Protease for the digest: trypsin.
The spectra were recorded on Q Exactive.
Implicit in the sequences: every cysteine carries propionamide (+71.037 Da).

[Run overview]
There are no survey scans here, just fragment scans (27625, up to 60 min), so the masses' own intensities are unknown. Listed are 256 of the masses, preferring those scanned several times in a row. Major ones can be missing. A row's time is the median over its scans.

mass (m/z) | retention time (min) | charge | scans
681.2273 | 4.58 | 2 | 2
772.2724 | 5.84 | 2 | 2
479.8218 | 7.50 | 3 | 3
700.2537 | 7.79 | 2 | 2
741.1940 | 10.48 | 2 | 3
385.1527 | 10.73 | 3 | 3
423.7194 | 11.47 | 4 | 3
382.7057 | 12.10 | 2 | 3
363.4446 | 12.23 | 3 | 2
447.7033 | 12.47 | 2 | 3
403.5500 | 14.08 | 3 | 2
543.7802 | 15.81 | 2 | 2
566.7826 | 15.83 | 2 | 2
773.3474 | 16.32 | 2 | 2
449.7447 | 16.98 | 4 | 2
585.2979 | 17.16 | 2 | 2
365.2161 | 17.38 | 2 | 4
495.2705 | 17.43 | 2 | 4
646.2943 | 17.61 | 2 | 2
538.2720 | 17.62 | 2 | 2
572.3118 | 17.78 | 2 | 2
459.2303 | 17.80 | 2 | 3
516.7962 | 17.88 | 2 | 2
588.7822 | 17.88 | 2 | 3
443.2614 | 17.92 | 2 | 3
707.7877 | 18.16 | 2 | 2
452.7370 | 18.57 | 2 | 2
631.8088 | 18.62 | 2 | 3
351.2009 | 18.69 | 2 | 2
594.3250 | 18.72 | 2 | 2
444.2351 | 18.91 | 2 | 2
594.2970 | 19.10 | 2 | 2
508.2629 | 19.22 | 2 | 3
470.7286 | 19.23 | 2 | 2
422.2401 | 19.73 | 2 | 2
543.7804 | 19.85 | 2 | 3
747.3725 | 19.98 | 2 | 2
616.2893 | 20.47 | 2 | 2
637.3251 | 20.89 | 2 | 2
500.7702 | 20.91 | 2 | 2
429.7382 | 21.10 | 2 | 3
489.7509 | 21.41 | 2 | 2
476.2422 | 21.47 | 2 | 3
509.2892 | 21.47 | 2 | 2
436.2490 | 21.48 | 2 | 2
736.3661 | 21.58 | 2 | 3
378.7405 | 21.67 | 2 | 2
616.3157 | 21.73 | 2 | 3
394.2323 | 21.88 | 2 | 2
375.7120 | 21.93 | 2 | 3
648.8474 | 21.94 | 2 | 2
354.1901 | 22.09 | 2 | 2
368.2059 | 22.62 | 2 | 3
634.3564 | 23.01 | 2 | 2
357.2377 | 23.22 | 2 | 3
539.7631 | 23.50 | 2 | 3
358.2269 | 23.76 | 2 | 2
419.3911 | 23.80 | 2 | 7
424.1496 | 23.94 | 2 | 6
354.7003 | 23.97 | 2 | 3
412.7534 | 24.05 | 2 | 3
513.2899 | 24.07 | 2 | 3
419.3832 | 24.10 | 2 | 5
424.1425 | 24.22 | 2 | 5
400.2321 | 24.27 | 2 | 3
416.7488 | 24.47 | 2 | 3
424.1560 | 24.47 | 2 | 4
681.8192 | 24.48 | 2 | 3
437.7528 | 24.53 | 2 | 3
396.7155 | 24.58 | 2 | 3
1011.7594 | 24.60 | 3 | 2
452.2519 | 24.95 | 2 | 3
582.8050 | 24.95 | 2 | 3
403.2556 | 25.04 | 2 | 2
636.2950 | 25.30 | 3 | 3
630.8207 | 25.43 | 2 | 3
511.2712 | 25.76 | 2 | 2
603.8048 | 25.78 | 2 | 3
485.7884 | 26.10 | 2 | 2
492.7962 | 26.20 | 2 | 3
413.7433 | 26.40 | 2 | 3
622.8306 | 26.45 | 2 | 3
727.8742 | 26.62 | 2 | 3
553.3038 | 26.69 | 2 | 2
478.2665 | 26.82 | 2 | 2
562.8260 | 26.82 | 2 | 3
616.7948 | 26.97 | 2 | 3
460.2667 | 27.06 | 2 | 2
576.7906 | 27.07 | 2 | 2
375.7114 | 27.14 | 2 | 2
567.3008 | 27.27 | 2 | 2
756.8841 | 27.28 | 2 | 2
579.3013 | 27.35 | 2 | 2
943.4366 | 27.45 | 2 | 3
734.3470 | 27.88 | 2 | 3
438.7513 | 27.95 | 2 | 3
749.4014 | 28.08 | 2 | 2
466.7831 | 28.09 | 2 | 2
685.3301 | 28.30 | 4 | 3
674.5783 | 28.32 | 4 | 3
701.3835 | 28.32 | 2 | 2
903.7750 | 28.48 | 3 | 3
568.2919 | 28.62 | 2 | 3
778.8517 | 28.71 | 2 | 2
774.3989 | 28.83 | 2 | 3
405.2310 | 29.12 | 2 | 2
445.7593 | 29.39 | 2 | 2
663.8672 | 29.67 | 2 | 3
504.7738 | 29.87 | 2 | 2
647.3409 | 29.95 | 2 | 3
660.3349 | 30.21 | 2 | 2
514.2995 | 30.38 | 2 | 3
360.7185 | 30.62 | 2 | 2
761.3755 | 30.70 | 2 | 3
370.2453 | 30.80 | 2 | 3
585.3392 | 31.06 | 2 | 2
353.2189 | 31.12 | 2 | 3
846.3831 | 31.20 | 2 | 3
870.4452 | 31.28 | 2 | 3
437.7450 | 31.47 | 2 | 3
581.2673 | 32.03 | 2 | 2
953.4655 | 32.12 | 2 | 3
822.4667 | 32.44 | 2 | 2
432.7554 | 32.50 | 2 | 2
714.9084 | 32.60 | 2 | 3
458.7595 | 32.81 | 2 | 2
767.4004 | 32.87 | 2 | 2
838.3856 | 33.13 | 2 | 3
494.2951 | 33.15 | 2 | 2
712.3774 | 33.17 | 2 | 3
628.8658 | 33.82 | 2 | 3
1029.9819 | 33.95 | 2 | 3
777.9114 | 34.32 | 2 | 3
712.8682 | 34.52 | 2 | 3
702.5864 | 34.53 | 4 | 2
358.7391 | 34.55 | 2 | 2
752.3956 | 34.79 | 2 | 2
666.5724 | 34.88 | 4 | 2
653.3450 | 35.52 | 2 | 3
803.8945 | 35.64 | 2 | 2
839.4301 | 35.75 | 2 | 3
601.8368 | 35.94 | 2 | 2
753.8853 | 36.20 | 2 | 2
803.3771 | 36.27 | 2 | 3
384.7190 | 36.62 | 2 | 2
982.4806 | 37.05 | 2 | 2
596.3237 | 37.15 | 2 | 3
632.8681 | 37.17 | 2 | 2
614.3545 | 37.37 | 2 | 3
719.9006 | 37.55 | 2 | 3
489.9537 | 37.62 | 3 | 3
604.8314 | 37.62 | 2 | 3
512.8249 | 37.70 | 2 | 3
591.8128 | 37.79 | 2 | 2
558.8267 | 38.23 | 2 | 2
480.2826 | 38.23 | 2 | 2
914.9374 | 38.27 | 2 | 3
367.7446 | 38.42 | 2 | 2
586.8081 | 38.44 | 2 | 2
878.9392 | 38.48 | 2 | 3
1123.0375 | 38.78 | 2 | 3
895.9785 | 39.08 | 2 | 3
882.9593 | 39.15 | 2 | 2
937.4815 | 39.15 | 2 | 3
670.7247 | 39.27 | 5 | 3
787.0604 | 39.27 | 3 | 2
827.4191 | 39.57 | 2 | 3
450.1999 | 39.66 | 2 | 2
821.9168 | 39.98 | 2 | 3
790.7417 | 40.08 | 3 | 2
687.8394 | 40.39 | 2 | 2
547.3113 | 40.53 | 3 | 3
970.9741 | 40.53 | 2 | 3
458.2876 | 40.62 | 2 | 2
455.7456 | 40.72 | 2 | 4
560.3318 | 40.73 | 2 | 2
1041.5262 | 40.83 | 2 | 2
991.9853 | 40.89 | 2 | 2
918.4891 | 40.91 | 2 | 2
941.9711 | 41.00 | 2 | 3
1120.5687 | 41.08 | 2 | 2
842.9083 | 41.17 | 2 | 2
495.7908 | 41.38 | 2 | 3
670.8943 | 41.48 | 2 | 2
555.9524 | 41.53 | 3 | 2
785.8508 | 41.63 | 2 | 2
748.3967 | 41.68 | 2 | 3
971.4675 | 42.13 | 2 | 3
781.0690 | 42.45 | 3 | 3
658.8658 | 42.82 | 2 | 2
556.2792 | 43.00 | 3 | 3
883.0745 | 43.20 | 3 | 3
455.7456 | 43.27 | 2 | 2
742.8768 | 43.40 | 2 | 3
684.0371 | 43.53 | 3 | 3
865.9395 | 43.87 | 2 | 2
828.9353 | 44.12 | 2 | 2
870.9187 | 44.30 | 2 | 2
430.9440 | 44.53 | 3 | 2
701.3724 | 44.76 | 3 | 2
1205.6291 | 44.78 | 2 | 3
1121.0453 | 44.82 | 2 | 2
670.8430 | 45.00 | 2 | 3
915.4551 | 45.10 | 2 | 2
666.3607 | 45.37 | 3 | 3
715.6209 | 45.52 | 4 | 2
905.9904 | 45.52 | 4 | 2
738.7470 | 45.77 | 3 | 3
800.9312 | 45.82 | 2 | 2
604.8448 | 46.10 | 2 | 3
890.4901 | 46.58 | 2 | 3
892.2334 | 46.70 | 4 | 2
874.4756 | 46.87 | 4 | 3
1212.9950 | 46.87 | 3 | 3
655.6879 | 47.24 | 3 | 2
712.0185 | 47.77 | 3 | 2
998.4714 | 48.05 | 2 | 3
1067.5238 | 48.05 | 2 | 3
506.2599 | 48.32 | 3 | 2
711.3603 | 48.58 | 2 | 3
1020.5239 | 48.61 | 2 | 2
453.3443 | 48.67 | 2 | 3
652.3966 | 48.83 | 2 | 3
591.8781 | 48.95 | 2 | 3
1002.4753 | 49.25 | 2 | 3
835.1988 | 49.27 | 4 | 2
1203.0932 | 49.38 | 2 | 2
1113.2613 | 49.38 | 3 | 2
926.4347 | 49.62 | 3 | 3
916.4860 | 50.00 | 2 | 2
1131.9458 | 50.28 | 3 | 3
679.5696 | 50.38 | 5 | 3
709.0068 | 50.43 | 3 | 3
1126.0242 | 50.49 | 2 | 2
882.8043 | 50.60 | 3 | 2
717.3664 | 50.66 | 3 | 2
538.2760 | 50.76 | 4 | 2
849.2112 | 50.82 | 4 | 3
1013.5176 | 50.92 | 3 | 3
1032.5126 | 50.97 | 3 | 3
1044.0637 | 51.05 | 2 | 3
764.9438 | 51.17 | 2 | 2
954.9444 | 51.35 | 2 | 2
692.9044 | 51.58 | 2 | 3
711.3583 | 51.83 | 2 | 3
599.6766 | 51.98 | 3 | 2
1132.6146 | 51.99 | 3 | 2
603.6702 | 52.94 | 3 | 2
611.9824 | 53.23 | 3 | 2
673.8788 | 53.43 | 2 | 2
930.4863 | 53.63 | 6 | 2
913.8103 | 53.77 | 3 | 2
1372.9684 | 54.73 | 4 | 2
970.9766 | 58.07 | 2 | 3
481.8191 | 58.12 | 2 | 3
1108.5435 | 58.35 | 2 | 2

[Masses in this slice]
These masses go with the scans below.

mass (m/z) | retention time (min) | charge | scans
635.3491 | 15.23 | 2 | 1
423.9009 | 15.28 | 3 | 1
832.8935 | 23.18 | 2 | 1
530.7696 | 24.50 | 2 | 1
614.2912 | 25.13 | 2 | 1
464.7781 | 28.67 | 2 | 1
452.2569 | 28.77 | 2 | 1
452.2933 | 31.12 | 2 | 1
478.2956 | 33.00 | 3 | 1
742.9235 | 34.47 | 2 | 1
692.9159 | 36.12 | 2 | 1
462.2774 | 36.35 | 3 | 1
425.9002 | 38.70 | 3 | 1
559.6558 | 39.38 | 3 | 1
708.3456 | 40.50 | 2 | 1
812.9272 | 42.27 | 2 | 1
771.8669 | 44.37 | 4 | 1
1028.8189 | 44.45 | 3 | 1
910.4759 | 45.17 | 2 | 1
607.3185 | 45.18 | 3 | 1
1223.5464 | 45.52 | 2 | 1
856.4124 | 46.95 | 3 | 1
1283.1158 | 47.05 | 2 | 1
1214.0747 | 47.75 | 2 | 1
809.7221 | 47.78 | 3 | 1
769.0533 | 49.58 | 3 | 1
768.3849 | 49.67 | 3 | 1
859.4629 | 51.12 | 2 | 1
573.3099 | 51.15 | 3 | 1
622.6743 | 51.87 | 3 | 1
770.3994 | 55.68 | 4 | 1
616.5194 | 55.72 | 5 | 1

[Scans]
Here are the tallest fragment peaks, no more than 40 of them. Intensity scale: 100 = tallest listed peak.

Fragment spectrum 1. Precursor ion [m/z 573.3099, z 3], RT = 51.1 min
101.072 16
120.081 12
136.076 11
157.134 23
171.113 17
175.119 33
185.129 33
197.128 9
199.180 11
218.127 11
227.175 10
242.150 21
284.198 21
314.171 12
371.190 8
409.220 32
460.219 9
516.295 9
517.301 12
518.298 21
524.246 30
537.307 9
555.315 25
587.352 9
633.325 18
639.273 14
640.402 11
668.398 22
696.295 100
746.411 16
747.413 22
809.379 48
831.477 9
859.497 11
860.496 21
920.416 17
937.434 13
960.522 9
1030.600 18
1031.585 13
Fragment matches: 175.12 -> y1 +R; 409.22 -> y3 +YA; 524.25 -> y4 +D; 639.27 -> y5 +D; 696.30 -> y6 +G; 809.38 -> y7 +I; 937.43 -> y8 +Q; 185.13 -> b2 +LA; 555.32 -> b6; 668.40 -> b7 +L; 920.42 -> y8-NH3; 460.22 -> y8-H2O++; 537.31 -> b6-H2O; 157.13 -> a2; 640.40 -> a7; 171.11 -> int GL; 199.18 -> int LL-CO; 227.18 -> int LL; 242.15 -> int LQ; 284.20 -> int GLL; 314.17 -> int ALE; 371.19 -> int LEAG; 101.07 -> Imm-Q; 136.08 -> Imm-Y
Potential peptides: {"LALEAGLLQIGDDYAR": "99%"}

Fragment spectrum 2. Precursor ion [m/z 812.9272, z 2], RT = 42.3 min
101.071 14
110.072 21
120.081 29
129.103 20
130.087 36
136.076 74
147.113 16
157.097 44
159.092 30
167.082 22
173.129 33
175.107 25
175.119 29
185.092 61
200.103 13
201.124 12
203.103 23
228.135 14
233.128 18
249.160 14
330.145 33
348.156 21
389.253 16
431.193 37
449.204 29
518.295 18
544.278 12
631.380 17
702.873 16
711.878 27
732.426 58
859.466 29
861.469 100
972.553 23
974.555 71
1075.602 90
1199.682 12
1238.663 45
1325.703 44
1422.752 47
Fragment matches: 175.12 -> y1 +R; 389.25 -> y3 +TI; 518.30 -> y4 +E; 631.38 -> y5 +L; 732.43 -> y6 +T; 861.47 -> y7 +E; 974.56 -> y8 +I; 1075.60 -> y9 +T; 1238.66 -> y10 +Y; 1325.70 -> y11 +S; 1422.75 -> y12 +P; 711.88 -> y12++; 203.10 -> b2 +TT; 702.87 -> y12-H2O++; 185.09 -> b2-H2O; 175.11 -> a2; 330.15 -> int PSY-H2O; 348.16 -> int PSY; 449.20 -> int TPSY; 136.08 -> Imm-Y
Potential peptides: {"TTPSYTIETLETIR": "99%"}

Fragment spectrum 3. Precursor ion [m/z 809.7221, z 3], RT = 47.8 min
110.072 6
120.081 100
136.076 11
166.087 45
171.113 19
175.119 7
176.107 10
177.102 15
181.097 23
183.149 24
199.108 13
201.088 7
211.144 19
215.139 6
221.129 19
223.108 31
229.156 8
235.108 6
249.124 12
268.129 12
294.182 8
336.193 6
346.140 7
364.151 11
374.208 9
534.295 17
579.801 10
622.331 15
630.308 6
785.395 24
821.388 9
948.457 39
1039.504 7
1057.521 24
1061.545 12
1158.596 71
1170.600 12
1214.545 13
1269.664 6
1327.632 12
Fragment matches: 166.09 -> y1 +F; 223.11 -> y2 +G; 336.19 -> y3 +L; 534.30 -> y5 +PT; 249.12 -> b2 +FT; 364.15 -> b3 +D; 1214.55 -> b12; 1327.63 -> b13 +I; 346.14 -> b3-H2O; 821.39 -> b17-H2O++; 221.13 -> a2; 171.11 -> int LG; 181.10 -> int PT-H2O; 199.11 -> int PT; 215.14 -> int IT; 235.11 -> int SF; 110.07 -> Imm-H; 120.08 -> Imm-F
Potential peptides: {"FTDAAGQTHEGVITSGSFSPTLGF": "90%"}

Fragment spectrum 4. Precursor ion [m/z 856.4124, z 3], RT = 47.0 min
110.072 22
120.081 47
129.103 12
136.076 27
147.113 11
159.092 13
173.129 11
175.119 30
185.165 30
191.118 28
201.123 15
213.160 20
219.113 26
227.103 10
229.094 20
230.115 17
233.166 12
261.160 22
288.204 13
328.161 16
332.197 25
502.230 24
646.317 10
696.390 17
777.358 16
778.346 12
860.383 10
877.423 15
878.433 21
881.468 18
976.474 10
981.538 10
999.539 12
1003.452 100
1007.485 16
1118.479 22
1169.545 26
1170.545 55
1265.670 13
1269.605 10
Fragment matches: 175.12 -> y1 +R; 288.20 -> y2 +L; 646.32 -> y5 +NDE; 777.36 -> y6 +M; 1003.45 -> y8 +PE; 502.23 -> y8++; 1118.48 -> y9 +D; 219.11 -> b2 +AF; 976.47 -> b10; 860.38 -> b9-NH3; 191.12 -> a2; 173.13 -> int TV-CO; 185.17 -> int VI-CO; 201.12 -> int TV; 213.16 -> int VI; 227.10 -> int PE; 120.08 -> Imm-F
Potential peptides: {"AFASDNATVVIGTSLDPEMNDELR with an M+2 precursor": "90%"}

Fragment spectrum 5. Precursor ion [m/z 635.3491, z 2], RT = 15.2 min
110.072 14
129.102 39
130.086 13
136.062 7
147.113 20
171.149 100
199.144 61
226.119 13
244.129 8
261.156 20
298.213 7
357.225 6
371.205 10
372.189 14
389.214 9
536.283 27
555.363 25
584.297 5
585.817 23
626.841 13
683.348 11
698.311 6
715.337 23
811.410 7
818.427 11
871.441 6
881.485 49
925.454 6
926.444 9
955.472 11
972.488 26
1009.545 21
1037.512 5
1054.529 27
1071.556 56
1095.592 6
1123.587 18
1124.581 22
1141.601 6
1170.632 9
Fragment matches: 147.11 -> y1 +K; 261.16 -> y2 +N; 389.21 -> y3 +Q; 715.34 -> y7; 871.44 -> y8 +R; 972.49 -> y9 +T; 1071.56 -> y10 +V; 536.28 -> y10++; 1170.63 -> y11 +V; 585.82 -> y11++; 199.14 -> b2 +VV; 298.21 -> b3 +V; 555.36 -> b5 +TR; 881.49 -> b9; 1009.55 -> b10 +Q; 1123.59 -> b11 +N; 129.10 -> y1-H2O; 130.09 -> y1-NH3; 244.13 -> y2-NH3; 371.21 -> y3-H2O; 372.19 -> y3-NH3; 698.31 -> y7-NH3; 1054.53 -> y10-NH3; 171.15 -> a2; 1095.59 -> a11; 626.84 -> precursor-NH3++; 357.23 -> int VTR; 1124.58 -> b11 isotope
Potential peptides: {"VVVTRPGGDQNK": "99%"}

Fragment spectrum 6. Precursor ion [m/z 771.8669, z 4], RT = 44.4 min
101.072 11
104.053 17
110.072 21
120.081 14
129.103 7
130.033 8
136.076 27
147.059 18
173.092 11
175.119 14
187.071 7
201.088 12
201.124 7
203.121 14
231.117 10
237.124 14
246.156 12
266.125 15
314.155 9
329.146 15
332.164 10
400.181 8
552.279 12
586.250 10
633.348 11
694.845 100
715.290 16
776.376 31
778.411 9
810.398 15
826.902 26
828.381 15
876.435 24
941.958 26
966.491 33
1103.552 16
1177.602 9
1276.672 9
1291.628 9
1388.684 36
Fragment matches: 175.12 -> y1 +R; 810.40 -> y6; 966.49 -> y8 +GV; 1103.55 -> y9 +H; 552.28 -> y9++; 1291.63 -> y11 +ST; 1388.68 -> y12 +P; 694.85 -> y12++; 776.38 -> y13++ +Y; 826.90 -> y14++ +T; 876.44 -> y15++ +V; 941.96 -> y16++ +M; 201.09 -> b2 +AE; 329.15 -> b3 +Q; 400.18 -> b4 +A; 586.25 -> b6 +GE; 715.29 -> b7 +E; 828.38 -> b8 +L; 173.09 -> a2; 187.07 -> int GE; 201.12 -> int LS; 203.12 -> int MV-CO; 231.12 -> int MV; 314.16 -> int MVT-H2O; 332.16 -> int MVT; 101.07 -> Imm-Q; 104.05 -> Imm-M; 110.07 -> Imm-H; 136.08 -> Imm-Y
Potential peptides: {"AEQAGEELSCIMVTYPSTHGVYEETIR": "99%"}

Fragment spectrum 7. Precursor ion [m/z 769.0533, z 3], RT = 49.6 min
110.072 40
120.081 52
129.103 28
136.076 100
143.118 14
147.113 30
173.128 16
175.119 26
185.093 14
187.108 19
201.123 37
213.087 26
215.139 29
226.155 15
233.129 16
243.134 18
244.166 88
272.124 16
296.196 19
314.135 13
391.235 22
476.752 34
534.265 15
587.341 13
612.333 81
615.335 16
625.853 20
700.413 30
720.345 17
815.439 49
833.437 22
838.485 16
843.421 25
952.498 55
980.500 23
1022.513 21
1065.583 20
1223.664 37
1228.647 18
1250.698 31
Fragment matches: 175.12 -> y1 +R; 700.41 -> y6; 815.44 -> y7 +D; 952.50 -> y8 +H; 476.75 -> y8++; 1065.58 -> y9 +L; 1228.65 -> y10 +Y; 233.13 -> a2; 314.14 -> int PDT; 110.07 -> Imm-H; 136.08 -> Imm-Y
Potential peptides: {"YPDTEQLDIYLHDLNGQLR with an M+2 precursor": "90%"}

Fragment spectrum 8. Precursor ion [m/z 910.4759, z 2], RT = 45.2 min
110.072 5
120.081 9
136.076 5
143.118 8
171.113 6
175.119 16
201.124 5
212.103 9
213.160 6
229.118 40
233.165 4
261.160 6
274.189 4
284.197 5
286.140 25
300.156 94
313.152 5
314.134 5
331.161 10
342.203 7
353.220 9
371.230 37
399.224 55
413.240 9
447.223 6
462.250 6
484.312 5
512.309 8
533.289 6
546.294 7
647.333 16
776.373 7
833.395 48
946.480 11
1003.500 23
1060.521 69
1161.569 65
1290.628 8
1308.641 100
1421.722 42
Fragment matches: 175.12 -> y1 +R; 274.19 -> y2 +V; 462.25 -> y4 +GM; 533.29 -> y5 +A; 647.33 -> y6 +N; 776.37 -> y7 +E; 833.40 -> y8 +G; 946.48 -> y9 +I; 1003.50 -> y10 +G; 1060.52 -> y11 +G; 1161.57 -> y12 +T; 1308.64 -> y13 +F; 1421.72 -> y14 +I; 229.12 -> b2 +LD; 300.16 -> b3 +A; 399.22 -> b4 +V; 512.31 -> b5 +I; 1290.63 -> y13-H2O; 201.12 -> a2; 371.23 -> a4; 484.31 -> a5; 143.12 -> int AV-CO; 171.11 -> int AV; 213.16 -> int VI; 233.17 -> int IF-CO; 261.16 -> int IF; 284.20 -> int AVI; 286.14 -> int DAV; 120.08 -> Imm-F
Potential peptides: {"LDAVIFTGGIGENAGMVR": "99%"}

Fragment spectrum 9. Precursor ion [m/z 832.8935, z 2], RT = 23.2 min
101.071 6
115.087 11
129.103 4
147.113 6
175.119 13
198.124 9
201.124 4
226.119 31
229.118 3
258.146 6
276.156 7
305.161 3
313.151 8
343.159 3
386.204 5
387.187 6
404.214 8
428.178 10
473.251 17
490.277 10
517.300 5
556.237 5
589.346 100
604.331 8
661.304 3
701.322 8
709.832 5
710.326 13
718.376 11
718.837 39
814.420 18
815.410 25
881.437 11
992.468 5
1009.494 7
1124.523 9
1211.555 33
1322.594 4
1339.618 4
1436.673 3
Fragment matches: 147.11 -> y1 +K; 276.16 -> y2 +E; 404.21 -> y3 +Q; 517.30 -> y4 +L; 604.33 -> y5 +S; 718.38 -> y6 +N; 881.44 -> y7 +Y; 1009.49 -> y8 +Q; 1124.52 -> y9 +D; 1211.56 -> y10 +S; 1339.62 -> y11 +Q; 1436.67 -> y12 +P; 718.84 -> y12++; 229.12 -> b2 +LD; 129.10 -> y1-H2O; 258.15 -> y2-H2O; 386.20 -> y3-H2O; 387.19 -> y3-NH3; 992.47 -> y8-NH3; 1322.59 -> y11-NH3; 661.30 -> y11-H2O++; 709.83 -> y12-H2O++; 710.33 -> y12-NH3++; 201.12 -> a2; 198.12 -> int PQ-CO; 226.12 -> int PQ; 313.15 -> int PQS; 428.18 -> int DPQS; 556.24 -> int PQSDQ; 101.07 -> Imm-Q
Potential peptides: {"LDPQSDQYNSLQEK": "99%"}

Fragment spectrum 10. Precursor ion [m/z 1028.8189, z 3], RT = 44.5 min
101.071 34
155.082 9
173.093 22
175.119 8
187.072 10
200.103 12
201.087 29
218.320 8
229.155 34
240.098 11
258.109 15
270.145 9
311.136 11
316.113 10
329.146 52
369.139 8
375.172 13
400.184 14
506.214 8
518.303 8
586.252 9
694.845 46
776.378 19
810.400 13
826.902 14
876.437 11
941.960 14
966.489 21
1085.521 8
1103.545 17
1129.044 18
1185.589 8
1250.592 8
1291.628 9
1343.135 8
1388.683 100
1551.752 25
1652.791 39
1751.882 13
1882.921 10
Same neutral mass as scan 6, in a different charge state and at about the same time. Recurring here: that scan's y9, y11, y12, y12++, y13++, y14++, y15++ and y16++.
Fragment matches: 175.12 -> y1 +R; 518.30 -> y4 +ETI; 810.40 -> y6 +YE; 966.49 -> y8 +GV; 1103.55 -> y9 +H; 1291.63 -> y11 +ST; 1388.68 -> y12 +P; 694.85 -> y12++; 1551.75 -> y13 +Y; 776.38 -> y13++; 1652.79 -> y14 +T; 826.90 -> y14++; 1751.88 -> y15 +V; 876.44 -> y15++; 1882.92 -> y16 +M; 941.96 -> y16++; 1085.52 -> y18++ +CI; 1129.04 -> y19++ +S; 1185.59 -> y20++ +L; 1343.14 -> y23++ +GEE; 201.09 -> b2 +AE; 329.15 -> b3 +Q; 400.18 -> b4 +A; 586.25 -> b6 +GE; 311.14 -> b3-H2O; 173.09 -> a2; 187.07 -> int GE; 200.10 -> int QA; 240.10 -> int EQ-H2O; 258.11 -> int EQ; 316.11 -> int GEE; 375.17 -> int LSC; 506.21 -> int SCIM; 101.07 -> Imm-Q
Potential peptides: {"AEQAGEELSCIMVTYPSTHGVYEETIR": "99%"}

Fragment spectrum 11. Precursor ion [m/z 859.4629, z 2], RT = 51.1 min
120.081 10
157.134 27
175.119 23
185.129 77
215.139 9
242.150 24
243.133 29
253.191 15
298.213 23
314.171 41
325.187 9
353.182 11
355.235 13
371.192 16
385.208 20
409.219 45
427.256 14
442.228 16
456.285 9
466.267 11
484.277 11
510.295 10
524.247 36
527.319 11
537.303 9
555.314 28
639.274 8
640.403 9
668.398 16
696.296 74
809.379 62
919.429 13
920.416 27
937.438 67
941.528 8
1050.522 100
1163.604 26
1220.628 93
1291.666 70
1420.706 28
Same neutral mass as scan 1, in a different charge state and at about the same time. Recurring here: that scan's b7, y1, y3, y4, y5, y6, y7 and y8.
Fragment matches: 175.12 -> y1 +R; 409.22 -> y3 +YA; 524.25 -> y4 +D; 639.27 -> y5 +D; 696.30 -> y6 +G; 809.38 -> y7 +I; 937.44 -> y8 +Q; 1050.52 -> y9 +L; 1163.60 -> y10 +L; 1220.63 -> y11 +G; 1291.67 -> y12 +A; 1420.71 -> y13 +E; 185.13 -> b2 +LA; 298.21 -> b3 +L; 427.26 -> b4 +E; 555.31 -> b6 +AG; 668.40 -> b7 +L; 919.43 -> y8-H2O; 920.42 -> y8-NH3; 537.30 -> b6-H2O; 157.13 -> a2; 527.32 -> a6; 640.40 -> a7; 215.14 -> int LE-CO; 242.15 -> int LQ; 243.13 -> int LE; 314.17 -> int ALE; 355.24 -> int LLQ; 371.19 -> int LEAG; 385.21 -> int ALEA
Potential peptides: {"LALEAGLLQIGDDYAR": "99%"}

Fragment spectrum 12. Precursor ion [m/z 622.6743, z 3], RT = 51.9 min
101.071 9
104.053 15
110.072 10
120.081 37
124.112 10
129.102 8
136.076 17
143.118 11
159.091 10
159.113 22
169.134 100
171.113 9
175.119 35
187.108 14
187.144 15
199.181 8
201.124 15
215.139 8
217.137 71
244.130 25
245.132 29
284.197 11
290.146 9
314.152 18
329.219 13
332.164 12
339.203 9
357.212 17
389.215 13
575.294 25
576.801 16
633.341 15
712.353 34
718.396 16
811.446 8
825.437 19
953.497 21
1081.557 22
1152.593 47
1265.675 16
Fragment matches: 175.12 -> y1 +R; 290.15 -> y2 +D; 389.22 -> y3 +V; 575.29 -> y4 +W; 712.35 -> y5 +H; 825.44 -> y6 +L; 953.50 -> y7 +Q; 1081.56 -> y8 +Q; 1152.59 -> y9 +A; 576.80 -> y9++; 1265.68 -> y10 +I; 633.34 -> y10++; 718.40 -> y12++ +GL; 811.45 -> y14++ +SV; 245.13 -> b2 +LM; 332.16 -> b3 +S; 314.15 -> b3-H2O; 217.14 -> a2; 143.12 -> int GL-CO; 159.11 -> int SV-CO; 171.11 -> int GL; 187.11 -> int SV; 244.13 -> int SVG; 284.20 -> int GLI; 357.21 -> int SVGL; 101.07 -> Imm-Q; 104.05 -> Imm-M; 110.07 -> Imm-H; 159.09 -> Imm-W
Potential peptides: {"LMSVGLIAQQLHWVDR": "99%"}

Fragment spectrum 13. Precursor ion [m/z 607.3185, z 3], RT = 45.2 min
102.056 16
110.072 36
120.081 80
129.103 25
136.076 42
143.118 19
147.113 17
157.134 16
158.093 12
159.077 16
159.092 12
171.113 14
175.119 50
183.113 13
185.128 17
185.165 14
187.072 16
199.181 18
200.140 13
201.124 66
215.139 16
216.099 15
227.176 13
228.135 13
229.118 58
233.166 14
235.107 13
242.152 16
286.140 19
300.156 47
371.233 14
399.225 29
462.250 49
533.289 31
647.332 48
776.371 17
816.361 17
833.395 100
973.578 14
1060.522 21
Same neutral mass as scan 8, in a different charge state and at about the same time. Recurring here: that scan's b4, y1, y4, y5, y6, y7, y8 and y11.
Fragment matches: 175.12 -> y1 +R; 462.25 -> y4 +GMV; 533.29 -> y5 +A; 647.33 -> y6 +N; 776.37 -> y7 +E; 833.40 -> y8 +G; 1060.52 -> y11 +GGI; 229.12 -> b2 +LD; 300.16 -> b3 +A; 399.23 -> b4 +V; 158.09 -> y1-NH3; 816.36 -> y8-NH3; 201.12 -> a2; 371.23 -> a4; 143.12 -> int AV-CO; 159.08 -> int TG; 171.11 -> int AV; 187.07 -> int DA; 216.10 -> int TGG; 228.14 -> int GGI; 286.14 -> int DAV; 102.06 -> Imm-E; 120.08 -> Imm-F
Potential peptides: {"LDAVIFTGGIGENAGMVR": "99%"}

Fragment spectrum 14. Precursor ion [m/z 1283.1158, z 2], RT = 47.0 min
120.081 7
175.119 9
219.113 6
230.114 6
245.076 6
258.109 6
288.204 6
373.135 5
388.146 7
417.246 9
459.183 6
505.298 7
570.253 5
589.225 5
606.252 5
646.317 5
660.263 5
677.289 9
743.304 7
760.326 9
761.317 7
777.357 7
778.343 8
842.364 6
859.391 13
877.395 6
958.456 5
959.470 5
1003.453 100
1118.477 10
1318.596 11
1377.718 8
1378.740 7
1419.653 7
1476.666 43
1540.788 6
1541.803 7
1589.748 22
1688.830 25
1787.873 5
Fragment matches: 175.12 -> y1 +R; 288.20 -> y2 +L; 417.25 -> y3 +E; 646.32 -> y5 +ND; 777.36 -> y6 +M; 1003.45 -> y8 +PE; 1118.48 -> y9 +D; 1318.60 -> y11 +SL; 1419.65 -> y12 +T; 1476.67 -> y13 +G; 1589.75 -> y14 +I; 1688.83 -> y15 +V; 1787.87 -> y16 +V; 219.11 -> b2 +AF; 606.25 -> b6; 677.29 -> b7 +A; 778.34 -> b8 +T; 589.23 -> b6-NH3; 660.26 -> b7-NH3; 760.33 -> b8-H2O; 761.32 -> b8-NH3; 859.39 -> b9-H2O; 958.46 -> b10-H2O; 245.08 -> int DE; 388.15 -> int ASDN; 120.08 -> Imm-F
Potential peptides: {"AFASDNATVVIGTSLDPEMNDELR": "99%"}

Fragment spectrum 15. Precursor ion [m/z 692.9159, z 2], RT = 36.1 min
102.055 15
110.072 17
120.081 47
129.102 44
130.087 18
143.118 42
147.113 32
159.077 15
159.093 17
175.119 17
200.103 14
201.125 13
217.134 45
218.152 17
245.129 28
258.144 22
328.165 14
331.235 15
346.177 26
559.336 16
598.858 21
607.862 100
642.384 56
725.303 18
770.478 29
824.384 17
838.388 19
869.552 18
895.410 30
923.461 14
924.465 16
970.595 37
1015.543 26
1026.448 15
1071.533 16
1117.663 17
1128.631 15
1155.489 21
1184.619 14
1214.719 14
Fragment matches: 147.11 -> y1 +K; 218.15 -> y2 +A; 331.24 -> y3 +L; 642.38 -> y6 +PVD; 770.48 -> y7 +K; 869.55 -> y8 +V; 970.60 -> y9 +T; 1117.66 -> y10 +F; 559.34 -> y10++; 1214.72 -> y11 +P; 607.86 -> y11++; 129.10 -> y1-H2O; 130.09 -> y1-NH3; 201.13 -> y2-NH3; 598.86 -> y11-H2O++; 143.12 -> a2; 217.13 -> int PF-CO; 245.13 -> int PF; 328.17 -> int PFT-H2O; 346.18 -> int PFT; 120.08 -> Imm-F
Potential peptides: {"GIPFTVKPVDLAK": "99%"}

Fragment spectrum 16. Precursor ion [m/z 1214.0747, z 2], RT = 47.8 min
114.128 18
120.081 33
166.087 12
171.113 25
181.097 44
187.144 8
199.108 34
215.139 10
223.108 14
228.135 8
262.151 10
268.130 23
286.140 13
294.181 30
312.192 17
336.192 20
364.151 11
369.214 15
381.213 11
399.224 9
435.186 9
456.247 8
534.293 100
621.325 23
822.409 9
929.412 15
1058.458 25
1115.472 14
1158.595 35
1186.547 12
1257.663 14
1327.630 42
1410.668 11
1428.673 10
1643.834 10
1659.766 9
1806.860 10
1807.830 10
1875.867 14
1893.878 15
The same neutral mass as scan 3, in a different charge state and at about the same time. The peaks in common include that scan's b3, b13, y1, y2, y3 and y5.
Fragment matches: 166.09 -> y1 +F; 223.11 -> y2 +G; 336.19 -> y3 +L; 534.29 -> y5 +PT; 621.33 -> y6 +S; 364.15 -> b3 +FTD; 435.19 -> b4 +A; 929.41 -> b9; 1058.46 -> b10 +E; 1115.47 -> b11 +G; 1327.63 -> b13 +VI; 1428.67 -> b14 +T; 1659.77 -> b17 +SGS; 1893.88 -> b19 +FS; 1410.67 -> b14-H2O; 1875.87 -> b19-H2O; 171.11 -> int LG; 181.10 -> int PT-H2O; 187.14 -> int IT-CO; 199.11 -> int PT; 215.14 -> int IT; 268.13 -> int EGV-H2O; 286.14 -> int EGV; 294.18 -> int PTL-H2O; 312.19 -> int PTL; 369.21 -> int PTLG; 399.22 -> int EGVI; 120.08 -> Imm-F
Potential peptides: {"FTDAAGQTHEGVITSGSFSPTLGF": "99%"}

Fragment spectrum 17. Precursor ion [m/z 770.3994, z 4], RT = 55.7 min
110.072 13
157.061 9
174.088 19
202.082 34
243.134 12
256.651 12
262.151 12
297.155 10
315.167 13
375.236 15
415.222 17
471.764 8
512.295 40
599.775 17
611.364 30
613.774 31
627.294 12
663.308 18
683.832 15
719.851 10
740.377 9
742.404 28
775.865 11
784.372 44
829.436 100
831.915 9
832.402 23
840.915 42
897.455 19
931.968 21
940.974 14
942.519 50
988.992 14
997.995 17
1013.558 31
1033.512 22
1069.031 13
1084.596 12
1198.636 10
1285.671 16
Fragment matches: 262.15 -> y2 +SR; 375.24 -> y3 +L; 512.30 -> y4 +H; 256.65 -> y4++; 611.36 -> y5 +V; 742.40 -> y6 +M; 829.44 -> y7 +S; 415.22 -> y7++; 942.52 -> y8 +I; 471.76 -> y8++; 1013.56 -> y9 +A; 1084.60 -> y10 +A; 1198.64 -> y11 +N; 1285.67 -> y12 +S; 202.08 -> b2 +NS; 315.17 -> b3 +L; 613.77 -> b11++; 663.31 -> b12++ +V; 719.85 -> b13++ +L; 784.37 -> b14++ +E; 840.92 -> b15++ +L; 897.46 -> b16++ +L; 940.97 -> b17++ +S; 998.00 -> b18++ +N; 1033.51 -> b19++ +A; 1069.03 -> b20++ +A; 297.16 -> b3-H2O; 775.87 -> b14-NH3++; 831.92 -> b15-H2O++; 832.40 -> b15-NH3++; 931.97 -> b17-H2O++; 988.99 -> b18-H2O++; 174.09 -> a2; 243.13 -> int LE; 110.07 -> Imm-H
Potential peptides: {"NSLDSVSDRDHVLELLSNAAISMVHLSR": "99%"}

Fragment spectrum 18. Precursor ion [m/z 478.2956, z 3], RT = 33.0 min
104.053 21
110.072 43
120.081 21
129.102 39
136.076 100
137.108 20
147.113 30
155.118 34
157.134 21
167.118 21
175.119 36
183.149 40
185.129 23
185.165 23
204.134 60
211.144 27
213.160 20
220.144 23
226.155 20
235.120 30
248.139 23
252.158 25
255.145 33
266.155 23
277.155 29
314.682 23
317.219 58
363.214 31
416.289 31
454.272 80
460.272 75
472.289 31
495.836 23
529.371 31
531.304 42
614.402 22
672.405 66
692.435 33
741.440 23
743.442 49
Fragment matches: 147.11 -> y1 +K; 204.13 -> y2 +G; 317.22 -> y3 +L; 416.29 -> y4 +V; 529.37 -> y5 +L; 692.44 -> y6 +Y; 226.16 -> b2 +KP; 363.21 -> b3 +H; 460.27 -> b4 +P; 531.30 -> b5 +A; 266.16 -> b5++; 314.68 -> b6++ +P; 741.44 -> b7 +L; 129.10 -> y1-H2O; 472.29 -> precursor-H2O+++; 183.15 -> int PL-CO; 185.17 -> int LV-CO; 211.14 -> int PL; 213.16 -> int LV; 235.12 -> int PH; 277.16 -> int LY; 110.07 -> Imm-H; 136.08 -> Imm-Y
Potential peptides: {"KPHPAPLYLVLGK": "99%"}

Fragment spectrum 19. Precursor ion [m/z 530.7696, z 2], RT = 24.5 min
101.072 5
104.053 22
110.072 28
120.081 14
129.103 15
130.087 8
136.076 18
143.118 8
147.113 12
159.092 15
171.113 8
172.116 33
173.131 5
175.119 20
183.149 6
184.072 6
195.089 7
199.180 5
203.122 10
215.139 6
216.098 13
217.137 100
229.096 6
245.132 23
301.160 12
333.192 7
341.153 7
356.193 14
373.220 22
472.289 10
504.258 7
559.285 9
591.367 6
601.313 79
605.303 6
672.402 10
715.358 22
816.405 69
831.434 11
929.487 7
Fragment matches: 175.12 -> y1 +R; 373.22 -> y3 +PT; 504.26 -> y4 +M; 601.31 -> y5 +P; 301.16 -> y5++; 715.36 -> y6 +N; 816.41 -> y7 +T; 929.49 -> y8 +I; 245.13 -> b2 +MI; 356.19 -> y3-NH3; 217.14 -> a2; 215.14 -> int IT; 216.10 -> int TN; 104.05 -> Imm-M
Potential peptides: {"MITNPMPTR": "99%"}

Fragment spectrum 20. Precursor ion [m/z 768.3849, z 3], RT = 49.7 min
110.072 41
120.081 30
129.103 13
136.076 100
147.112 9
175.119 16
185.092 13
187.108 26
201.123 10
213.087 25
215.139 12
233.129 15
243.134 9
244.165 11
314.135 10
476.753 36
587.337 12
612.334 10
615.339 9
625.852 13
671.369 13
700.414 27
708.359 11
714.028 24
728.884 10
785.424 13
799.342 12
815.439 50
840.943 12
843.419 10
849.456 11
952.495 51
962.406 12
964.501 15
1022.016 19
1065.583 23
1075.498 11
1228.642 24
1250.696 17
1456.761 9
Fragment matches: 175.12 -> y1 +R; 700.41 -> y6; 815.44 -> y7 +D; 952.50 -> y8 +H; 476.75 -> y8++; 1065.58 -> y9 +L; 1228.64 -> y10 +Y; 671.37 -> y11++ +I; 1456.76 -> y12 +D; 728.88 -> y12++; 785.42 -> y13++ +L; 849.46 -> y14++ +Q; 964.50 -> y16++ +TE; 1022.02 -> y17++ +D; 714.03 -> y18+++ +P; 962.41 -> b8; 1075.50 -> b9 +I; 840.94 -> y14-NH3++; 233.13 -> a2; 185.09 -> int PD-CO; 213.09 -> int PD; 314.14 -> int PDT; 110.07 -> Imm-H; 136.08 -> Imm-Y
Potential peptides: {"YPDTEQLDIYLHDLNGQLR": "99%"}

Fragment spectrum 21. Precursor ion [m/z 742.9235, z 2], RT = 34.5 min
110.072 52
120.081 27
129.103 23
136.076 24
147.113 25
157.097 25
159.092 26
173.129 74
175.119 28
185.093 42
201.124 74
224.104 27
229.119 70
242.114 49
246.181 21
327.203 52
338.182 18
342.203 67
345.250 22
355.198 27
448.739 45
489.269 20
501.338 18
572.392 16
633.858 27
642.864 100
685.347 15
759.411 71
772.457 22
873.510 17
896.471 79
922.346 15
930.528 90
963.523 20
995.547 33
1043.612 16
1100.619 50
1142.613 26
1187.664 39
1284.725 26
Fragment matches: 147.11 -> y1 +K; 246.18 -> y2 +V; 345.25 -> y3 +V; 501.34 -> y5 +GV; 772.46 -> y8 +EAA; 873.51 -> y9 +T; 930.53 -> y10 +G; 1043.61 -> y11 +L; 1100.62 -> y12 +G; 1187.66 -> y13 +S; 1284.73 -> y14 +P; 642.86 -> y14++; 201.12 -> b2 +SL; 129.10 -> y1-H2O; 633.86 -> y14-H2O++; 173.13 -> a2; 157.10 -> int GV; 185.09 -> int PS; 224.10 -> int PSG-H2O; 242.11 -> int PSG; 327.20 -> int AGVV; 355.20 -> int LPSG
Potential peptides: {"SLPSGLGTEAAGVVVK": "99%"}

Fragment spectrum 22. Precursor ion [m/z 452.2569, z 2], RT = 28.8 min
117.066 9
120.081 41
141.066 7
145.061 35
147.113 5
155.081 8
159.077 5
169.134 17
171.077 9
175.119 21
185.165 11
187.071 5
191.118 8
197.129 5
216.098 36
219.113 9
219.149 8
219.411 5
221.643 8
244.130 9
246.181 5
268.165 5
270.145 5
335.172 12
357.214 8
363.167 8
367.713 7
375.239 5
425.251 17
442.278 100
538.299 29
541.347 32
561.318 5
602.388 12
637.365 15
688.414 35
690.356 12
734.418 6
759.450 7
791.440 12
Fragment matches: 175.12 -> y1 +R; 442.28 -> y4 +PGI; 221.64 -> y4++; 541.35 -> y5 +V; 688.41 -> y6 +F; 759.45 -> y7 +A; 145.06 -> b2 +SG; 216.10 -> b3 +A; 363.17 -> b4 +F; 425.25 -> y4-NH3; 117.07 -> a2; 335.17 -> a4; 155.08 -> int PG; 169.13 -> int VP-CO; 191.12 -> int AF-CO; 197.13 -> int VP; 219.11 -> int AF; 268.17 -> int PGI; 120.08 -> Imm-F
Potential peptides: {"SGAFVPGIR": "99%"}

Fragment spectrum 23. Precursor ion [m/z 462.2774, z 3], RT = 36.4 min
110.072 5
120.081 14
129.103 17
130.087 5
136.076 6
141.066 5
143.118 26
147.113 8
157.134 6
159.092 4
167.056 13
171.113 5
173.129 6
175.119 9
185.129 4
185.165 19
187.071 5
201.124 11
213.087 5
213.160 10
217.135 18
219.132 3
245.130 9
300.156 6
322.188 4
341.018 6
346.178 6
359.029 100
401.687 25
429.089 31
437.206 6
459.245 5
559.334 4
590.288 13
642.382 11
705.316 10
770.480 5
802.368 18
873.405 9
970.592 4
Same neutral mass as scan 15, at another charge and at about the same time. The peaks in common include scan 15's y1, y6, y7, y9 and y10++.
Fragment matches: 147.11 -> y1 +K; 642.38 -> y6; 770.48 -> y7 +K; 970.59 -> y9 +TV; 559.33 -> y10++ +F; 171.11 -> b2 +GI; 129.10 -> y1-H2O; 130.09 -> y1-NH3; 201.12 -> y2-NH3; 143.12 -> a2; 120.08 -> Imm-F
Potential peptides: {"GIPFTVKPVDLAK": "99%"}
Probable co-eluting peptide: ADIVIAPDMHFR, charge 3, m/z 462.24; its peaks: 175.12 -> y1; 187.07 -> b2; 300.16 -> b3; 322.19 -> y2; 459.25 -> y3; 590.29 -> y4; 705.32 -> y5; 802.37 -> y6; 873.41 -> y7

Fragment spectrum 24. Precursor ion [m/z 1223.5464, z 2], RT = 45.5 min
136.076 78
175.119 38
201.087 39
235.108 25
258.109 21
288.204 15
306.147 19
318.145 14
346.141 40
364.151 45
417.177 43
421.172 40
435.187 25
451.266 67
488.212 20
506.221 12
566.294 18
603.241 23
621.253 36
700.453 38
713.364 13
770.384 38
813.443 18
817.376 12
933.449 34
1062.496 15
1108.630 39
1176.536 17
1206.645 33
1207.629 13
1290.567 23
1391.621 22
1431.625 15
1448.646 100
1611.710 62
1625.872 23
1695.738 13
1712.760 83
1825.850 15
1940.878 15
Fragment matches: 175.12 -> y1 +R; 288.20 -> y2 +L; 451.27 -> y3 +Y; 566.29 -> y4 +D; 713.36 -> y5 +F; 770.38 -> y6 +G; 933.45 -> y7 +Y; 1062.50 -> y8 +E; 1176.54 -> y9 +N; 1290.57 -> y10 +N; 1391.62 -> y11 +T; 1448.65 -> y12 +G; 1611.71 -> y13 +Y; 1712.76 -> y14 +T; 1825.85 -> y15 +I; 1940.88 -> y16 +D; 201.09 -> b2 +EA; 364.15 -> b3 +Y; 435.19 -> b4 +A; 506.22 -> b5 +A; 621.25 -> b6 +D; 1431.63 -> y12-NH3; 1695.74 -> y14-NH3; 346.14 -> b3-H2O; 417.18 -> b4-H2O; 488.21 -> b5-H2O; 603.24 -> b6-H2O; 817.38 -> b8-H2O; 235.11 -> int AY; 258.11 -> int AAD; 306.15 -> int AYA; 421.17 -> int YAAD; 136.08 -> Imm-Y
Potential peptides: {"EAYAADITYGTNNEYGFDYLR": "99%"}

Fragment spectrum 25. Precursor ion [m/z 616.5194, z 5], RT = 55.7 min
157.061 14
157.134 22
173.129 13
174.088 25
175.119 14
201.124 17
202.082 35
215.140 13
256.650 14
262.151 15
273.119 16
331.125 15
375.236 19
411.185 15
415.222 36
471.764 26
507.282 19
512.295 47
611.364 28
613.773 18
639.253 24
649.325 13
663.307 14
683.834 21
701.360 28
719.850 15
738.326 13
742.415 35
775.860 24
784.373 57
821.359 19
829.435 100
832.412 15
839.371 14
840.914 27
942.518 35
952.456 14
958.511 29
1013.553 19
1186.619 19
Same neutral mass as scan 17, in a different charge state and at about the same time. The peaks in common include scan 17's y4, y4++, y5, y7, y7++, y8, y8++ and y9.
Fragment matches: 175.12 -> y1 +R; 262.15 -> y2 +S; 375.24 -> y3 +L; 512.30 -> y4 +H; 256.65 -> y4++; 611.36 -> y5 +V; 829.44 -> y7 +SM; 415.22 -> y7++; 942.52 -> y8 +I; 471.76 -> y8++; 1013.55 -> y9 +A; 507.28 -> y9++; 202.08 -> b2 +NS; 613.77 -> b11++; 663.31 -> b12++ +V; 719.85 -> b13++ +L; 784.37 -> b14++ +E; 840.91 -> b15++ +L; 775.86 -> b14-NH3++; 174.09 -> a2; 173.13 -> int SL-CO; 201.12 -> int SL; 273.12 -> int SNA
Potential peptides: {"NSLDSVSDRDHVLELLSNAAISMVHLSR": "99%"}

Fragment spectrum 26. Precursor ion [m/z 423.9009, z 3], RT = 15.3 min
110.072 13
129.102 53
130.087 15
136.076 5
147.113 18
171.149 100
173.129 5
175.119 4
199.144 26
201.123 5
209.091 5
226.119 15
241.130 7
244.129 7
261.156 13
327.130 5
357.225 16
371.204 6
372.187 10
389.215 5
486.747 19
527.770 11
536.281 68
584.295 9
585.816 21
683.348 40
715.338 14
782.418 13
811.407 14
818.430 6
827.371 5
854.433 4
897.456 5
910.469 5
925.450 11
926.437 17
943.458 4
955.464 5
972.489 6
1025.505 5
The same neutral mass as scan 5, at another charge and at about the same time. The peaks in common include that scan's b2, y1, y2, y3, y7, y9, y10++ and y11++.
Fragment matches: 147.11 -> y1 +K; 261.16 -> y2 +N; 389.22 -> y3 +Q; 715.34 -> y7; 972.49 -> y9 +TR; 486.75 -> y9++; 536.28 -> y10++ +V; 585.82 -> y11++ +V; 199.14 -> b2 +VV; 129.10 -> y1-H2O; 130.09 -> y1-NH3; 244.13 -> y2-NH3; 371.20 -> y3-H2O; 372.19 -> y3-NH3; 955.46 -> y9-NH3; 527.77 -> y10-NH3++; 171.15 -> a2; 173.13 -> int VT-CO; 201.12 -> int VT; 327.13 -> int PGGD; 357.23 -> int VTR
Potential peptides: {"VVVTRPGGDQNK": "99%"}

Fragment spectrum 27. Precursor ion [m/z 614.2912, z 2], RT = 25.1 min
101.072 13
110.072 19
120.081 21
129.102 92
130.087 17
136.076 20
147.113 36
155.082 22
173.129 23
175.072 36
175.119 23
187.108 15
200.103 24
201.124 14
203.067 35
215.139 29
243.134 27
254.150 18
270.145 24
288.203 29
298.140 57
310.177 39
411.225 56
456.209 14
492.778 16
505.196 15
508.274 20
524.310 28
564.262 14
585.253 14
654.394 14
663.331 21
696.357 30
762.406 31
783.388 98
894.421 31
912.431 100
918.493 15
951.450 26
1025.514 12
Fragment matches: 147.11 -> y1 +K; 310.18 -> y2 +Y; 411.23 -> y3 +T; 524.31 -> y4 +I; 696.36 -> y6 +GD; 783.39 -> y7 +S; 912.43 -> y8 +E; 1025.51 -> y9 +I; 203.07 -> b2 +DS; 129.10 -> y1-H2O; 130.09 -> y1-NH3; 894.42 -> y8-H2O; 298.14 -> b3-H2O; 175.07 -> a2; 173.13 -> int SI-CO; 201.12 -> int SI; 215.14 -> int IT; 243.13 -> int IE; 136.08 -> Imm-Y
Potential peptides: {"DSIESGDITYK": "99%"}

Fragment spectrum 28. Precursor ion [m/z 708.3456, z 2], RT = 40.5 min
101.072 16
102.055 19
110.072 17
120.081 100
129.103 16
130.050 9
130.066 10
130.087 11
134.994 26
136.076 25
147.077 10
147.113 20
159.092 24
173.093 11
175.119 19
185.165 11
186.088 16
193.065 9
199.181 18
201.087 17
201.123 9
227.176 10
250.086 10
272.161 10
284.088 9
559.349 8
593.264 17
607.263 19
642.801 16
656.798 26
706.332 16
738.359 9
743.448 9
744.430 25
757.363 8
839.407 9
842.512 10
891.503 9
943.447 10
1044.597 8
Fragment matches: no ion series assigned
Potential peptides: unknown

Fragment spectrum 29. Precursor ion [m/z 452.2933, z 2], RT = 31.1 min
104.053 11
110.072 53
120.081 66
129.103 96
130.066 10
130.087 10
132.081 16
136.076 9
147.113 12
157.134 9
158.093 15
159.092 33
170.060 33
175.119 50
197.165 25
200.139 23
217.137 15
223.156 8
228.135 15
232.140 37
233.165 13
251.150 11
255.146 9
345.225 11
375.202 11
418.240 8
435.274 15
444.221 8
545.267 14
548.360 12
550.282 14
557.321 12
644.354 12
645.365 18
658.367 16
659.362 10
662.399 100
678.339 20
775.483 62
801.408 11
Fragment matches: 175.12 -> y1 +R; 435.27 -> y3 +FL; 548.36 -> y4 +L; 662.40 -> y5 +N; 775.48 -> y6 +I; 158.09 -> y1-NH3; 375.20 -> int NLF; 120.08 -> Imm-F
Potential peptides: {"KINLFLR": "98%"}

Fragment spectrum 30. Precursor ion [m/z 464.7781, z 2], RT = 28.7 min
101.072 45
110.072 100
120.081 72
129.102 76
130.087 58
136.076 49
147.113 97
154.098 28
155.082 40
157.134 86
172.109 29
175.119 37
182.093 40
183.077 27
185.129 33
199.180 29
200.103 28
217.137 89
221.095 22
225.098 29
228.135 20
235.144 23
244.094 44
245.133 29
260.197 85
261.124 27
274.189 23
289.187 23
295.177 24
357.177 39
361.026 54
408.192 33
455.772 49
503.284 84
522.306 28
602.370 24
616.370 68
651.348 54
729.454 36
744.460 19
Fragment matches: 147.11 -> y1 +K; 260.20 -> y2 +L; 503.28 -> y4 +NE; 616.37 -> y5 +I; 729.45 -> y6 +L; 200.10 -> b2 +QA; 129.10 -> y1-H2O; 130.09 -> y1-NH3; 182.09 -> b2-H2O; 183.08 -> b2-NH3; 295.18 -> b3-H2O; 522.31 -> b5-H2O; 651.35 -> b6-H2O; 101.07 -> a1; 172.11 -> a2; 455.77 -> precursor-H2O++; 157.13 -> int AL-CO; 185.13 -> int AL; 228.14 -> int IN; 244.09 -> int NE; 357.18 -> int INE
Potential peptides: {"QALINELK": "99%"}

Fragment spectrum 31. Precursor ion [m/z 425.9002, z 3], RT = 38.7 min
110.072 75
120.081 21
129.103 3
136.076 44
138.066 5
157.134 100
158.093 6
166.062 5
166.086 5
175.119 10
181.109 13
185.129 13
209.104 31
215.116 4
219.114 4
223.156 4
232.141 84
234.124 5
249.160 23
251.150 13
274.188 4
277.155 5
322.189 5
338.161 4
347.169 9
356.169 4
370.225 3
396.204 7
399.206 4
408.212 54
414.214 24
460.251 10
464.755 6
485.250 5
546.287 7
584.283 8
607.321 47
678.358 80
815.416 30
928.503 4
Fragment matches: 175.12 -> y1 +R; 232.14 -> y2 +G; 347.17 -> y3 +D; 460.25 -> y4 +L; 607.32 -> y5 +F; 678.36 -> y6 +A; 815.42 -> y7 +H; 408.21 -> y7++; 928.50 -> y8 +L; 464.76 -> y8++; 546.29 -> y9++ +Y; 185.13 -> b2 +AI; 158.09 -> y1-NH3; 215.12 -> y2-NH3; 399.21 -> y7-H2O++; 157.13 -> a2; 181.11 -> int HA-CO; 209.10 -> int HA; 219.11 -> int AF; 223.16 -> int LH-CO; 249.16 -> int IY-CO; 251.15 -> int LH; 277.16 -> int IY; 322.19 -> int LHA; 414.21 -> int YLH; 485.25 -> int YLHA; 110.07 -> Imm-H; 120.08 -> Imm-F; 136.08 -> Imm-Y
Potential peptides: {"AIYLHAFLDGR": "99%"}

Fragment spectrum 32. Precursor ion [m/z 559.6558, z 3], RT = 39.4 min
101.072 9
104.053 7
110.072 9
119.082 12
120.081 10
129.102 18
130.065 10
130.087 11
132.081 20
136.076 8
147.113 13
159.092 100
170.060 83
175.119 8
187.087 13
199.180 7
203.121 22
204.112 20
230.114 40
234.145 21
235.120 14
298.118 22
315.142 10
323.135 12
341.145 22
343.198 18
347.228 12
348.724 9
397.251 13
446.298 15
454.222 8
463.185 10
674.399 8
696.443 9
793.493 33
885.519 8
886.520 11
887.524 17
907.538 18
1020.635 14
Fragment matches: 147.11 -> y1 +K; 234.15 -> y2 +S; 347.23 -> y3 +L; 446.30 -> y4 +V; 696.44 -> y6 +HI; 348.72 -> y6++; 793.49 -> y7 +P; 397.25 -> y7++; 907.54 -> y8 +N; 315.14 -> b2 +WQ; 129.10 -> y1-H2O; 130.09 -> y1-NH3; 298.12 -> b2-NH3; 230.11 -> int QT; 235.12 -> int PH; 343.20 -> int TQL; 101.07 -> Imm-Q; 110.07 -> Imm-H; 159.09 -> Imm-W
Potential peptides: {"WQTQLINPHIVLSK": "99%"}

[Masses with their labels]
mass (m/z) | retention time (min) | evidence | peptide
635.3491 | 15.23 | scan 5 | VVVTRPGGDQNK
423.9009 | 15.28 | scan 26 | VVVTRPGGDQNK
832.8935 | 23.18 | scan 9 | LDPQSDQYNSLQEK
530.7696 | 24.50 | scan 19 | MITNPMPTR
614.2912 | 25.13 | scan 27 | DSIESGDITYK
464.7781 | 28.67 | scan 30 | QALINELK
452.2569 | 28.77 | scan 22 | SGAFVPGIR
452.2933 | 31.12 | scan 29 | KINLFLR
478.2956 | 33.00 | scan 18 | KPHPAPLYLVLGK
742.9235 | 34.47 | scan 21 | SLPSGLGTEAAGVVVK
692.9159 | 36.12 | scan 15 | GIPFTVKPVDLAK
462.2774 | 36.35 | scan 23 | GIPFTVKPVDLAK
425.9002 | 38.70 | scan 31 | AIYLHAFLDGR
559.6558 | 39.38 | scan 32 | WQTQLINPHIVLSK
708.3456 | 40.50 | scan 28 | unlabelled
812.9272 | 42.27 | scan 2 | TTPSYTIETLETIR
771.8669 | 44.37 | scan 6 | AEQAGEELSCIMVTYPSTHGVYEETIR
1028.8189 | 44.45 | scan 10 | AEQAGEELSCIMVTYPSTHGVYEETIR
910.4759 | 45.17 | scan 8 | LDAVIFTGGIGENAGMVR
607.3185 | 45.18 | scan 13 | LDAVIFTGGIGENAGMVR
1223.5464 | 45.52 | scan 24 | EAYAADITYGTNNEYGFDYLR
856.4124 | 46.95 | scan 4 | AFASDNATVVIGTSLDPEMNDELR with an M+2 precursor
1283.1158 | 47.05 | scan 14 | AFASDNATVVIGTSLDPEMNDELR
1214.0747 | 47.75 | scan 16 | FTDAAGQTHEGVITSGSFSPTLGF
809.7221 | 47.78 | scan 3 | FTDAAGQTHEGVITSGSFSPTLGF
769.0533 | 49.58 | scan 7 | YPDTEQLDIYLHDLNGQLR with an M+2 precursor
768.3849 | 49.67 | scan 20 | YPDTEQLDIYLHDLNGQLR
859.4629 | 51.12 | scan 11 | LALEAGLLQIGDDYAR
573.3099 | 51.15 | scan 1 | LALEAGLLQIGDDYAR
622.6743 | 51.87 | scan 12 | LMSVGLIAQQLHWVDR
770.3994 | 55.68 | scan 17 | NSLDSVSDRDHVLELLSNAAISMVHLSR
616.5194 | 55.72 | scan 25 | NSLDSVSDRDHVLELLSNAAISMVHLSR